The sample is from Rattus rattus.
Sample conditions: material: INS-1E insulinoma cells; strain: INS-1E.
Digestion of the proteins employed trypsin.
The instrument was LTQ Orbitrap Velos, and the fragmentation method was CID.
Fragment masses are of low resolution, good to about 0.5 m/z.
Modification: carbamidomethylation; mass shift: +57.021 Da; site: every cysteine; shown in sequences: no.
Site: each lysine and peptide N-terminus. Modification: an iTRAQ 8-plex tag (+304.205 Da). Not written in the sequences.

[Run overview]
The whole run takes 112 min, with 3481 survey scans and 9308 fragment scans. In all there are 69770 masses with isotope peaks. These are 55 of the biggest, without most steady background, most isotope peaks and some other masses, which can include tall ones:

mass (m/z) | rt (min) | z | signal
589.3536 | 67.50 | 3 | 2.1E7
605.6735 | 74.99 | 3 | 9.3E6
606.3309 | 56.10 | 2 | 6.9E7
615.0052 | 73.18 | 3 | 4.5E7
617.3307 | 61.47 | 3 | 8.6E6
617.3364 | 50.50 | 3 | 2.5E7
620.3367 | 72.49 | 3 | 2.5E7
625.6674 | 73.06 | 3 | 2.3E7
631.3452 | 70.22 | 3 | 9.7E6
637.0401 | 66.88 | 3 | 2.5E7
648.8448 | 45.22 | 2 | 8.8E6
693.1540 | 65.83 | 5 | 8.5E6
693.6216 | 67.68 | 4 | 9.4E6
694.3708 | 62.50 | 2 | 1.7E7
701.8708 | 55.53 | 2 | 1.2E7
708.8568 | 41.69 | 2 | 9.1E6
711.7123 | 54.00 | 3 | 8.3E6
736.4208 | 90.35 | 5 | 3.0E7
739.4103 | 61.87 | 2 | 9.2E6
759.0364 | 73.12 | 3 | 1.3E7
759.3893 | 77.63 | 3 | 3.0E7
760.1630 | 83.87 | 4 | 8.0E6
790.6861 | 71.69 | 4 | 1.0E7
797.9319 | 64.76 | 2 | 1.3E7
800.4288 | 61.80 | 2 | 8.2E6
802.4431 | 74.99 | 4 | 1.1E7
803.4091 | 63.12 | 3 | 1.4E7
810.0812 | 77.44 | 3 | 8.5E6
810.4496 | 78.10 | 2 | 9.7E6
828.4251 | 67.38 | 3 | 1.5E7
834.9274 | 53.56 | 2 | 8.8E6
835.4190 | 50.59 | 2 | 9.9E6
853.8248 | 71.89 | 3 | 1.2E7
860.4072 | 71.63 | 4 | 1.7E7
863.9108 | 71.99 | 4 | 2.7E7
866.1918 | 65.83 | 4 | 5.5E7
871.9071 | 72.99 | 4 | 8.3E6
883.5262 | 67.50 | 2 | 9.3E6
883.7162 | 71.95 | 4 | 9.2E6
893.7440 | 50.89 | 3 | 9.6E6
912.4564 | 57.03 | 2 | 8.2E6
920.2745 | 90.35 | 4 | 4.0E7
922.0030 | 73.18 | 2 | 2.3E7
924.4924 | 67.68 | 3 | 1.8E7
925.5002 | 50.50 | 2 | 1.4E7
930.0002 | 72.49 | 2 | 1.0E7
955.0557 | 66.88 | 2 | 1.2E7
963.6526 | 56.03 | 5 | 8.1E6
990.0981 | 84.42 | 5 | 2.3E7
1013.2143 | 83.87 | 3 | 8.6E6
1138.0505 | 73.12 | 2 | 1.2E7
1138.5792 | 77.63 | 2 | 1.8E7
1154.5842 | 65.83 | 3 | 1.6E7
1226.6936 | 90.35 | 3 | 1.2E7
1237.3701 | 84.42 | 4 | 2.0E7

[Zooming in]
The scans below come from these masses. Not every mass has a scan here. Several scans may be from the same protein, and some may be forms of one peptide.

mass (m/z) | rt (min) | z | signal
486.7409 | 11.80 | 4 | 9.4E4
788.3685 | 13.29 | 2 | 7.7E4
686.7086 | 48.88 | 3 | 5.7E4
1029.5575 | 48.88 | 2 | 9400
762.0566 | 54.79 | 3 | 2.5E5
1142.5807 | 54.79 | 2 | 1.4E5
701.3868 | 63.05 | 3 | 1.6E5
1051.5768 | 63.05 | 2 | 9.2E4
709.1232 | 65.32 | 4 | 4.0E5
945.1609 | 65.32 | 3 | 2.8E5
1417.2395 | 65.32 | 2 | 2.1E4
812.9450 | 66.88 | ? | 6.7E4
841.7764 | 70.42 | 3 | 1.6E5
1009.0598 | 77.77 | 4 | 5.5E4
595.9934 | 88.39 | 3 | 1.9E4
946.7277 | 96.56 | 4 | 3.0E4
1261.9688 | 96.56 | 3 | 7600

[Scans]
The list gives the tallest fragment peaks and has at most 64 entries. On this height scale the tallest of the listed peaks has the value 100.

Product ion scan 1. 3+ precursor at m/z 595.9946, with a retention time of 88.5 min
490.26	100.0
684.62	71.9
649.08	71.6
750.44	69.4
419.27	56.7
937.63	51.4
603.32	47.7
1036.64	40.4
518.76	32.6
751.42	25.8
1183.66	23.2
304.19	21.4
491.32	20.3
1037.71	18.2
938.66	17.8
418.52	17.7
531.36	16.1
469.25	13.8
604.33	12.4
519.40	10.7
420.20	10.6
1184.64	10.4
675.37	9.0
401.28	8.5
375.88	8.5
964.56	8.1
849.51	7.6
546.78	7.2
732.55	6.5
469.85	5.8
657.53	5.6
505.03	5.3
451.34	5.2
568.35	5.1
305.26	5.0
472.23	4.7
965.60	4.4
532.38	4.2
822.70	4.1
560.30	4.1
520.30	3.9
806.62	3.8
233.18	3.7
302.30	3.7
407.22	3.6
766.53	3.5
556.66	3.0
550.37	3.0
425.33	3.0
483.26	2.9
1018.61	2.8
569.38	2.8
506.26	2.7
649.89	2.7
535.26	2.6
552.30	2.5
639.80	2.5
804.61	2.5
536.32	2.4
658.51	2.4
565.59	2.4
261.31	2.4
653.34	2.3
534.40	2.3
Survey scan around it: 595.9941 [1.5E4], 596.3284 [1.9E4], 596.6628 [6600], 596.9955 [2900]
Ranking:
1. LLGSFDVFIADER	0.99
From: Ribosomal L1 domain-containing protein 1 (Rsl1d1, A0A0G2JY68, Rattus norvegicus)
Fragment annotation:
302.30  y5++
304.19  y2+
375.88  y6++
401.28  y3-H2O+
419.27  y3+
420.20  y3+ iso1
425.33  y7++
469.25  b6++
472.23  y4-H2O+
490.26  y4+
491.32  y4+ iso1
518.76  b7++
531.36  b2+
532.38  b2+ iso1
603.32  y5+
604.33  y5+ iso1
649.08  b9++
657.53  b4-H2O+
658.51  b4-H2O+ iso1
675.37  b4+
684.62  b10++
750.44  y6+
751.42  y6+ iso1
804.61  b5-H2O+
806.62  b12++
849.51  y7+
937.63  b6+
938.66  b6+ iso1
964.56  y8+
965.60  y8+ iso1
1018.61  b7-H2O+
1036.64  b7+
1037.71  b7+ iso1
1183.66  b8+
1184.64  b8+ iso1

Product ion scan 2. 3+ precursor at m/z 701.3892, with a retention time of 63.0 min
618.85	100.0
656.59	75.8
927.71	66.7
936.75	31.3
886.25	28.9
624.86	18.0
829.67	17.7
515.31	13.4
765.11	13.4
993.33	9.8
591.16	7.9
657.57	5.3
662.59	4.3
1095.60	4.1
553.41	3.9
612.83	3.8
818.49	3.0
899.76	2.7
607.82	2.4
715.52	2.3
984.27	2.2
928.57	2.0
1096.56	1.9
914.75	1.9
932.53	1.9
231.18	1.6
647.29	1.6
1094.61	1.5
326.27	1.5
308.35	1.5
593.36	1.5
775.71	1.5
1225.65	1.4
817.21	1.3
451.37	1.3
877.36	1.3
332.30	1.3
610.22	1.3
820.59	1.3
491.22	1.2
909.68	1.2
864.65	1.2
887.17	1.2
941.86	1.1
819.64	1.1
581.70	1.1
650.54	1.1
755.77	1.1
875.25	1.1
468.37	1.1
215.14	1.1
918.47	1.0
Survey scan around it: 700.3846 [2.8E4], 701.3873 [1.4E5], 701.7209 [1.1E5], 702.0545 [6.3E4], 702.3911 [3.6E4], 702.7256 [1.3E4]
Ranking:
1. TAEKM[Oxidation]EDVEITLV	0.99
From: F-BAR and double SH3 domains protein 2 (Fchsd2, A0A0G2K219, Rattus norvegicus)
Fragment annotation:
715.52  b7++
765.11  b8++
829.67  b9++
886.25  b10++
927.71  b11-H2O++
936.75  b11++
984.27  b12-H2O++
993.33  b12++

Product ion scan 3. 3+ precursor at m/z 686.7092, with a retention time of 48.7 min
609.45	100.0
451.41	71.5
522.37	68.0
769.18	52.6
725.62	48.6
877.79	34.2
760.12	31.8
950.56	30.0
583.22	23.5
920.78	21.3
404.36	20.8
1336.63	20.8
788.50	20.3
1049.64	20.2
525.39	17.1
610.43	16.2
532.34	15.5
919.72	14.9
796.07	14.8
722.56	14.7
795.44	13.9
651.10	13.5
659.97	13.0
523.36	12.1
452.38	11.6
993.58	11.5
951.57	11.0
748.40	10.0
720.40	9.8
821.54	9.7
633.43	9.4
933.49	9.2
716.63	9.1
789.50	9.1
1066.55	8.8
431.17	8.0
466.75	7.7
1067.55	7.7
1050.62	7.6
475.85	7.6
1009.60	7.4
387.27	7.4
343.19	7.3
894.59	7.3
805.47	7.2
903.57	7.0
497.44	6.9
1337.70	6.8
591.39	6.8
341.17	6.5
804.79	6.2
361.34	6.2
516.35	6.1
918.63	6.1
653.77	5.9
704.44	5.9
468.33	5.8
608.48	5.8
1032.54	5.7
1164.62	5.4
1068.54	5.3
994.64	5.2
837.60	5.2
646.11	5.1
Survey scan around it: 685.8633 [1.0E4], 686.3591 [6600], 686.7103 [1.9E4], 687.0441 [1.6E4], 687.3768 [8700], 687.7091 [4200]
Ranking:
1. VQTSTEVDGDLSAK	0.99
From: Myosin IXb (Myo9b, A0ABK0LIG1, Rattus norvegicus)
Fragment annotation:
404.36  b1+
451.41  y1+
452.38  y1+ iso1
516.35  b7-H2O++
522.37  y2+
523.36  y2+ iso1
525.39  b7++
532.34  b2+
583.22  b8++
591.39  y3-H2O+
609.45  y3+
610.43  y3+ iso1
633.43  b3+
659.97  b10-H2O++
716.63  b11-H2O++
720.40  b4+
722.56  y4+
725.62  b11++
760.12  b12-H2O++
769.18  b12++
795.44  b13-H2O++
821.54  b5+
837.60  y5+
894.59  y6+
933.49  b6-NH3+
950.56  b6+
951.57  b6+ iso1
1009.60  y7+
1049.64  b7+
1050.62  b7+ iso1
1164.62  b8+
1336.63  b10+
1337.70  b10+ iso1

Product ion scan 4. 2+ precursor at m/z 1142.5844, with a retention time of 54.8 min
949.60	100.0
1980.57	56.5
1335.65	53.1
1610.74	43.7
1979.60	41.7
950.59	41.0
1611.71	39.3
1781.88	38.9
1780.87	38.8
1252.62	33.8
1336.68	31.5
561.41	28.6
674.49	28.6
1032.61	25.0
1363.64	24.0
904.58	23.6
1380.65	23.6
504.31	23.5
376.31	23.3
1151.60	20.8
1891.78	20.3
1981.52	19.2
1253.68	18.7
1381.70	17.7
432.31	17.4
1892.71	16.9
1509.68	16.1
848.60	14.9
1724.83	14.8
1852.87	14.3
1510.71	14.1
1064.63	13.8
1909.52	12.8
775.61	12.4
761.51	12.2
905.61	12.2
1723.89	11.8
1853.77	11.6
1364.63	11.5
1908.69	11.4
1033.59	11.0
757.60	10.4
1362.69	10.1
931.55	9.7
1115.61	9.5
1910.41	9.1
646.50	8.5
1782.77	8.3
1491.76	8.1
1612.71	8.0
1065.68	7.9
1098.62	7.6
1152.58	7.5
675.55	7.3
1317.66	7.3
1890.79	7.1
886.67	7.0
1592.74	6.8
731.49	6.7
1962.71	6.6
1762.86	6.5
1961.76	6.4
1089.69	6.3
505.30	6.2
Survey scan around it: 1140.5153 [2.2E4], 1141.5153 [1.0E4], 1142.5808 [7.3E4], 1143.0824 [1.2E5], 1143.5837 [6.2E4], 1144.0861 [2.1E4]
Ranking:
1. AQGLTEQTSDTSSLESVAR	0.99
From: Nuclear transcription factor, X-box binding 1 (Nfx1, A0ABK0M1C8, Rattus norvegicus)
Fragment annotation:
376.31  b1+
432.31  y4+
504.31  b2+
505.30  b2+ iso1
561.41  b3+ or y5+
646.50  a4+
674.49  b4+ or y6+
757.60  b5-H2O+
761.51  y7+
775.61  b5+
848.60  y8+
886.67  b6-H2O+
904.58  b6+
905.61  b6+ iso1
931.55  y9-H2O+
949.60  y9+
950.59  y9+ iso1
1032.61  b7+
1033.59  b7+ iso1
1064.63  y10+
1065.68  y10+ iso1
1115.61  b8-H2O+
1151.60  y11+
1152.58  y11+ iso1
1252.62  y12+
1253.68  y12+ iso1
1317.66  b10-H2O+
1335.65  b10+
1336.68  b10+ iso1
1362.69  y13-H2O+
1363.64  y13-NH3+
1364.63  y13-NH3+ iso1
1380.65  y13+
1381.70  y13+ iso1
1491.76  y14-H2O+
1509.68  y14+
1510.71  y14+ iso1
1610.74  y15+
1611.71  y15+ iso1
1723.89  y16+ or b14+
1762.86  y17-H2O+
1780.87  y17+
1781.88  y17+ iso1
1852.87  b15+
1853.77  b15+ iso1

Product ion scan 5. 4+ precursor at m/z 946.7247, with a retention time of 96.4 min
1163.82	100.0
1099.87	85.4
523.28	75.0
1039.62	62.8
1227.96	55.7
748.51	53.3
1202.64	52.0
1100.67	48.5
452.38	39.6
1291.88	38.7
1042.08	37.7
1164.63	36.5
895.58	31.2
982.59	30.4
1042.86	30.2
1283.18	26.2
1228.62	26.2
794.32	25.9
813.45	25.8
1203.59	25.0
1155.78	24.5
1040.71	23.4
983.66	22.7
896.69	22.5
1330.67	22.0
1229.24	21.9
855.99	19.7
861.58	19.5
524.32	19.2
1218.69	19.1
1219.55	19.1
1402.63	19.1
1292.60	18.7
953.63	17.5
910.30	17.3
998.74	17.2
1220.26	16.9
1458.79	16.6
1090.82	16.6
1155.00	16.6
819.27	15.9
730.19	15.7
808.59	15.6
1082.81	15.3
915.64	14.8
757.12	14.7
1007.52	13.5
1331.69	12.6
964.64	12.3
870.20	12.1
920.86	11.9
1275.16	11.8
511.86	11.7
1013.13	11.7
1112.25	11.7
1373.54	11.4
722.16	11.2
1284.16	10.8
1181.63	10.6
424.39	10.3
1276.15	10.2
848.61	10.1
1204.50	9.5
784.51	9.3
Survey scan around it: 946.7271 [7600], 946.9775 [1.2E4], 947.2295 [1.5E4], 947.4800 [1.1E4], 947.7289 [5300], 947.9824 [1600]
Ranking:
1. FAPQFSGYQQQDSQELLAFILDGLHEDLNR	0.99
From: Ubiquitin carboxyl-terminal hydrolase 4 (Usp4, B2GUZ1, Rattus norvegicus)
Fragment annotation:
424.39  a1+
452.38  b1+
523.28  b2+
524.32  b2+ iso1
748.51  b4+
757.12  y13++
870.20  y15++
895.58  b5+
896.69  b5+ iso1
953.63  y8+
982.59  b6+
983.66  b6+ iso1
998.74  y17++
1013.13  y26+++
1039.62  b7+
1040.71  b7+ iso1
1042.08  y18++
1099.87  y19++
1163.82  y20++
1181.63  y10+
1202.64  b8+
1203.59  b8+ iso1
1218.69  y21-H2O++
1227.96  y21++
1291.88  y22++
1330.67  b9+
1331.69  b9+ iso1
1373.54  y23++
1458.79  b10+

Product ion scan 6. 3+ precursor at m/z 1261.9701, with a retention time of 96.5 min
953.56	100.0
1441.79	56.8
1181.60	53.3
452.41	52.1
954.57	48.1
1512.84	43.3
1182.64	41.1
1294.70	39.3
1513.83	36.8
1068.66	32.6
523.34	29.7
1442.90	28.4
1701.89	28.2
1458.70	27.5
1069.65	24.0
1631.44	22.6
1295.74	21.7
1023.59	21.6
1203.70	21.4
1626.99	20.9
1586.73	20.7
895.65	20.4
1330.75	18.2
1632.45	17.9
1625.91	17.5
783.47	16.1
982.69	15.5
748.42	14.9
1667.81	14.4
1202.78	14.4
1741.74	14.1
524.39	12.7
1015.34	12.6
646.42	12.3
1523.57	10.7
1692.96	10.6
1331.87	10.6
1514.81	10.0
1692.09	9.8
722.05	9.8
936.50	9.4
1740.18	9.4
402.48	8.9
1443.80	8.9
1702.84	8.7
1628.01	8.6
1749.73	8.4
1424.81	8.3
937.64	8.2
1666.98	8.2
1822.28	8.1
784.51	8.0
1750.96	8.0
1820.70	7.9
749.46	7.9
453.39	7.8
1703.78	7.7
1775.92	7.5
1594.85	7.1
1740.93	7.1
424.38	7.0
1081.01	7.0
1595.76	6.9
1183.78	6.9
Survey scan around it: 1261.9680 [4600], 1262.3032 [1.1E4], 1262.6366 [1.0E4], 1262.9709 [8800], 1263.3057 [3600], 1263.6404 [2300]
Same neutral mass as scan 5, in a different charge state and at about the same time. Recurring here: scan 5's b4+, b5+, b6+, b8+, b9+, b10+, y8+ and y10+.
Ranking:
1. FAPQFSGYQQQDSQELLAFILDGLHEDLNR	0.99
From: Ubiquitin carboxyl-terminal hydrolase 4 (Usp4, B2GUZ1, Rattus norvegicus)
Fragment annotation:
424.38  a1+
452.41  b1+
453.39  b1+ iso1
523.34  b2+
524.39  b2+ iso1
646.42  y5+
748.42  b4+
749.46  b4+ iso1
783.47  y6+
784.51  y6+ iso1
895.65  b5+
936.50  y8-NH3+
953.56  y8+
954.57  y8+ iso1
982.69  b6+
1023.59  b15++
1068.66  y9+
1069.65  y9+ iso1
1181.60  y10+
1182.64  y10+ iso1
1202.78  b8+
1294.70  y11+
1295.74  y11+ iso1
1330.75  b9+
1331.87  b9+ iso1
1424.81  y12-NH3+
1441.79  y12+
1442.90  y12+ iso1
1458.70  b10+
1512.84  y13+
1513.83  y13+ iso1
1586.73  b11+
1625.91  y14+
1626.99  y14+ iso1
1631.44  y28++
1666.98  y29++
1692.09  b27++
1701.89  b12+
1702.84  b12+ iso1

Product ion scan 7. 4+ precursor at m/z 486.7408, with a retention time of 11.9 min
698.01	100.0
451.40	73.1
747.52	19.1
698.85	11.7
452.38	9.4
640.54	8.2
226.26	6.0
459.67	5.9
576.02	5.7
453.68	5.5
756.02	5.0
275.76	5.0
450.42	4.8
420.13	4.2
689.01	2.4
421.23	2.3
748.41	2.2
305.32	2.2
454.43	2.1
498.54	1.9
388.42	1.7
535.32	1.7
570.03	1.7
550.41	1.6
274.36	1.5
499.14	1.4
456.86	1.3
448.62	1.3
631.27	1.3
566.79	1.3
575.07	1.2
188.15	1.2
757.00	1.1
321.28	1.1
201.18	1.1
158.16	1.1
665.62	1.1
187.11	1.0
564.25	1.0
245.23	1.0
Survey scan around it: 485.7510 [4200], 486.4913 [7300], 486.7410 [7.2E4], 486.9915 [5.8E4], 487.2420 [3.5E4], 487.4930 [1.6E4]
Ranking:
1. DDTM[Oxidation]HETEDVK	0.98
From: Cytochrome b-c1 complex subunit 7 (Uqcrb, K3W4V0, Rattus norvegicus)
Fragment annotation:
226.26  y1++
275.76  y2++
420.13  b1+
451.40  y1+
452.38  y1+ iso1
576.02  b7++
640.54  b8++
689.01  b9-H2O++
698.01  b9++
747.52  b10++

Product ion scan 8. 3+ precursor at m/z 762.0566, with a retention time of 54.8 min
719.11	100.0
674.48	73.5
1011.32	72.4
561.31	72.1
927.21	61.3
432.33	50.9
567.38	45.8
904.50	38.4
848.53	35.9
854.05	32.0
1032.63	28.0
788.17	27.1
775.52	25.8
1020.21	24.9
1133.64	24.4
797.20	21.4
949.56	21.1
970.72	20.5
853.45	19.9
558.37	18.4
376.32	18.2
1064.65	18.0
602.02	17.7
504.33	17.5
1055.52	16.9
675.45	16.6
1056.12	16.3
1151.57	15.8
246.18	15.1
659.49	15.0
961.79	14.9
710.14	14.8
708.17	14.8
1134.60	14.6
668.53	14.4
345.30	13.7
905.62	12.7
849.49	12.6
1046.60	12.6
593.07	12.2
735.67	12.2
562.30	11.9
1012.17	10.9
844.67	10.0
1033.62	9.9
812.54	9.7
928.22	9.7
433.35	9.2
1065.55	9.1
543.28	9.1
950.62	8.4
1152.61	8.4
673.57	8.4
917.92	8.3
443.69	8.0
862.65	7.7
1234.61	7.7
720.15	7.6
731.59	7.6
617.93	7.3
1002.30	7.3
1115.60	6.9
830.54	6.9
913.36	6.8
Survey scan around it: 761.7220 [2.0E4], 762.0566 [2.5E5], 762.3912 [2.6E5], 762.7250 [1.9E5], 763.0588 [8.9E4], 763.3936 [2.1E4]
Same neutral mass as scan 4, at another charge and at about the same time. Shared peaks include scan 4's b5+, b6+, b7+, y4+, y8+, y9+, y10+ and y11+.
Ranking:
1. AQGLTEQTSDTSSLESVAR	0.99
From: Nuclear transcription factor, X-box binding 1 (Nfx1, A0ABK0M1C8, Rattus norvegicus)
Fragment annotation:
246.18  y2+
345.30  y3+
376.32  b1+
432.33  y4+
433.35  y4+ iso1
504.33  b2+
561.31  y5+ or b3+
567.38  b8++ or y11-H2O++
602.02  b9-H2O++
617.93  y12-H2O++
659.49  b10-H2O++
668.53  b10++
674.48  y6+ or b4+
710.14  b11-H2O++
719.11  b11++
775.52  b5+
830.54  y8-H2O+
848.53  y8+
849.49  y8+ iso1
853.45  b14-H2O++ or y16-H2O++
904.50  b6+
905.62  b6+ iso1
927.21  b15++
949.56  y9+
950.62  y9+ iso1
970.72  b16++
1011.32  b17-H2O++
1020.21  b17++
1032.63  b7+
1033.62  b7+ iso1
1046.60  b18-H2O++ or y10-H2O+
1055.52  b18++
1064.65  y10+
1065.55  y10+ iso1
1115.60  b8-H2O+
1133.64  b8+
1134.60  b8+ iso1
1151.57  y11+
1152.61  y11+ iso1
1234.61  y12-H2O+

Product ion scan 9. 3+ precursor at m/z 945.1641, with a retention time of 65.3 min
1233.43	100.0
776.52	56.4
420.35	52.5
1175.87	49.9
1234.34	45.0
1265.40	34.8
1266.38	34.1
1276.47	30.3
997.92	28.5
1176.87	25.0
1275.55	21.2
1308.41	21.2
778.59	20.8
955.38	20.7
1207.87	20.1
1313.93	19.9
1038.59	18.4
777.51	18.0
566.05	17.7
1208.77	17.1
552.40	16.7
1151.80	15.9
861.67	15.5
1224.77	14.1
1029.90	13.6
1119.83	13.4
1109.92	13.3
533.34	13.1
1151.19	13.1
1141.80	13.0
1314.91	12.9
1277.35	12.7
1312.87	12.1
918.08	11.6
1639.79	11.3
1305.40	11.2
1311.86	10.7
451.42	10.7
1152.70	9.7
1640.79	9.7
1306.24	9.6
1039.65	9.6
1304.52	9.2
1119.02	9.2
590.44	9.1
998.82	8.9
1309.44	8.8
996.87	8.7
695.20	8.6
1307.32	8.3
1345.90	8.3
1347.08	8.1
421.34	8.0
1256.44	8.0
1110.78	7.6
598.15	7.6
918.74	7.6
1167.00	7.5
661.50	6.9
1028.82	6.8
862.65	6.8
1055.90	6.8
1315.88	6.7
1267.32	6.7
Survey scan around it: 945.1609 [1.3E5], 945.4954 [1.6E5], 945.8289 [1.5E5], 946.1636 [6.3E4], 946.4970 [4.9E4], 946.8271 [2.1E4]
Ranking:
1. DLGADYVLTEEELRM[Oxidation]PETK	0.99
From: Enoyl-[acyl-carrier-protein] reductase, mitochondrial (Mecr, Q9Z311, Rattus norvegicus)
Fragment annotation:
420.35  b1+
421.34  b1+ iso1
451.42  y1+
533.34  b2+
552.40  y2+
590.44  b3+
598.15  y7++
661.50  b4+
776.52  b5+
777.51  b5+ iso1
778.59  y4+
955.38  b14++
1028.82  b15++
1029.90  y14++
1038.59  b7+
1039.65  b7+ iso1
1141.80  b17++
1151.19  y17++
1151.80  b8+
1152.70  b8+ iso1
1207.87  y18++
1639.79  b12+
1640.79  b12+ iso1

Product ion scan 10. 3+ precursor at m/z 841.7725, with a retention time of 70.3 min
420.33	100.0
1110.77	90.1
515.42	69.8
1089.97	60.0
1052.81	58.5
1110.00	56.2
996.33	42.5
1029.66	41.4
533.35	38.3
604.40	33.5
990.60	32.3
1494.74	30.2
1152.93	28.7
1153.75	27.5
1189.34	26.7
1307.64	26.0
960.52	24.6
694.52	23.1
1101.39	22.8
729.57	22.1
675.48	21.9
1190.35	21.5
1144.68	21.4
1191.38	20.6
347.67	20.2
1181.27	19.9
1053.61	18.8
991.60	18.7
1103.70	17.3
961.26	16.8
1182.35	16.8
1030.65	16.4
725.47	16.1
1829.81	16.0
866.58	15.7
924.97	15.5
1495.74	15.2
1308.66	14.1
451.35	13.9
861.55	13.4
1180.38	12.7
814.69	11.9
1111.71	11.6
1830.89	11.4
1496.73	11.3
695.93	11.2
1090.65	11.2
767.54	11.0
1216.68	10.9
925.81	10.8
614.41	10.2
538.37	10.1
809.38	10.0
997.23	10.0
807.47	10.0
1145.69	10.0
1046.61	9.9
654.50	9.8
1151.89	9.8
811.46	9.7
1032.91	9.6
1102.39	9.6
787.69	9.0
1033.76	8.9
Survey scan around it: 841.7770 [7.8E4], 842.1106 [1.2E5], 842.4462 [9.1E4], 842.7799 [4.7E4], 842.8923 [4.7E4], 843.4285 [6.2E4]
Ranking:
1. DIAAGEELLYDYGDRSK	0.99
From: [histone H4]-lysine(20) N-methyltransferase (Kmt5a, A0A8I6ANW6, Rattus norvegicus)
Fragment annotation:
420.33  b1+
451.35  y1+
515.42  b2-H2O+ or y6++
533.35  b2+
538.37  y2+
604.40  b3+
654.50  y8++
675.48  b4+
694.52  y3+
767.54  y10++
861.55  b6+
866.58  y5+
924.97  y13++
960.52  y14++
990.60  b7+
991.60  b7+ iso1
996.33  y15++
1029.66  y6+
1030.65  y6+ iso1
1052.81  y16++
1103.70  b8+
1144.68  y7+
1145.69  y7+ iso1
1216.68  b9+
1307.64  y8+
1308.66  y8+ iso1
1494.74  b11+
1495.74  b11+ iso1
1829.81  b14+
1830.89  b14+ iso1

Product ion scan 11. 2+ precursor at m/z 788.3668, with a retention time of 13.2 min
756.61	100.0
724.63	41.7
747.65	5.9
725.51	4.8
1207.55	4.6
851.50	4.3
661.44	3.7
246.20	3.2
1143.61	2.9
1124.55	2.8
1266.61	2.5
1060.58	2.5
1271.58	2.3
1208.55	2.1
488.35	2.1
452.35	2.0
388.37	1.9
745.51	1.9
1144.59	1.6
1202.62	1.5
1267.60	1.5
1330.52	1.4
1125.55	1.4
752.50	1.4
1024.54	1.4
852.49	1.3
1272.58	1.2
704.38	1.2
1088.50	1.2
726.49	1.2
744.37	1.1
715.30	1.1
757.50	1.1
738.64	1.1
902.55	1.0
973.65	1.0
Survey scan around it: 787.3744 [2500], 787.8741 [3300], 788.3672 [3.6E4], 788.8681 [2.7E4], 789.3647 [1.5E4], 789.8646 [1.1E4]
Ranking:
1. M[Oxidation]SADM[Oxidation]SEIEAR	0.90
From: Mitogen-activated protein kinase kinase kinase 7 (Map3k7, P0C8E4, Rattus norvegicus)
Fragment annotation:
246.20  y2+
452.35  b1+
488.35  y4+
851.50  y7+
852.49  y7+ iso1
1060.58  a7+
1088.50  b7+
1124.55  y10+
1125.55  y10+ iso1

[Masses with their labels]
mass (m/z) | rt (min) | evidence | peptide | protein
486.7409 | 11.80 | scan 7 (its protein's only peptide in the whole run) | DDTM[Oxidation]HETEDVK | Uqcrb (rests on one peptide)
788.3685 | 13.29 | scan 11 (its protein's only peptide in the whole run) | M[Oxidation]SADM[Oxidation]SEIEAR | Map3k7 (rests on one peptide)
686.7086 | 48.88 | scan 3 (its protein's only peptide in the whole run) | VQTSTEVDGDLSAK | Myo9b (rests on one peptide)
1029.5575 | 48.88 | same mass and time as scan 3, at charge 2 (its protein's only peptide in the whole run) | VQTSTEVDGDLSAK | Myo9b (rests on one peptide)
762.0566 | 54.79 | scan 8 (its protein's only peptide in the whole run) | AQGLTEQTSDTSSLESVAR | Nfx1 (rests on one peptide)
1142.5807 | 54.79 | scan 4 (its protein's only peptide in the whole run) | AQGLTEQTSDTSSLESVAR | Nfx1 (rests on one peptide)
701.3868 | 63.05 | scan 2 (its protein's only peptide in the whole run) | TAEKM[Oxidation]EDVEITLV | Fchsd2 (rests on one peptide)
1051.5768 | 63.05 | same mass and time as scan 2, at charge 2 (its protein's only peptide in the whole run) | TAEKM[Oxidation]EDVEITLV | Fchsd2 (rests on one peptide)
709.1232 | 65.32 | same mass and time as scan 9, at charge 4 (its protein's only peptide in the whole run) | DLGADYVLTEEELRM[Oxidation]PETK | Mecr (rests on one peptide)
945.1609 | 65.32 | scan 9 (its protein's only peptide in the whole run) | DLGADYVLTEEELRM[Oxidation]PETK | Mecr (rests on one peptide)
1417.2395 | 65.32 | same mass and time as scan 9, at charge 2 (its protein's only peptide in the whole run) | DLGADYVLTEEELRM[Oxidation]PETK | Mecr (rests on one peptide)
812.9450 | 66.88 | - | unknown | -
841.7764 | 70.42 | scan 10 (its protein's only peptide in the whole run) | DIAAGEELLYDYGDRSK | Kmt5a (rests on one peptide)
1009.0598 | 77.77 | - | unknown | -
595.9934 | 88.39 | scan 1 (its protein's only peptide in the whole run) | LLGSFDVFIADER | Rsl1d1 (rests on one peptide)
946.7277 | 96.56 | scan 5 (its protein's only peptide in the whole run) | FAPQFSGYQQQDSQELLAFILDGLHEDLNR | Usp4 (rests on one peptide)
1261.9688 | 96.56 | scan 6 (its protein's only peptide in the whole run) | FAPQFSGYQQQDSQELLAFILDGLHEDLNR | Usp4 (rests on one peptide)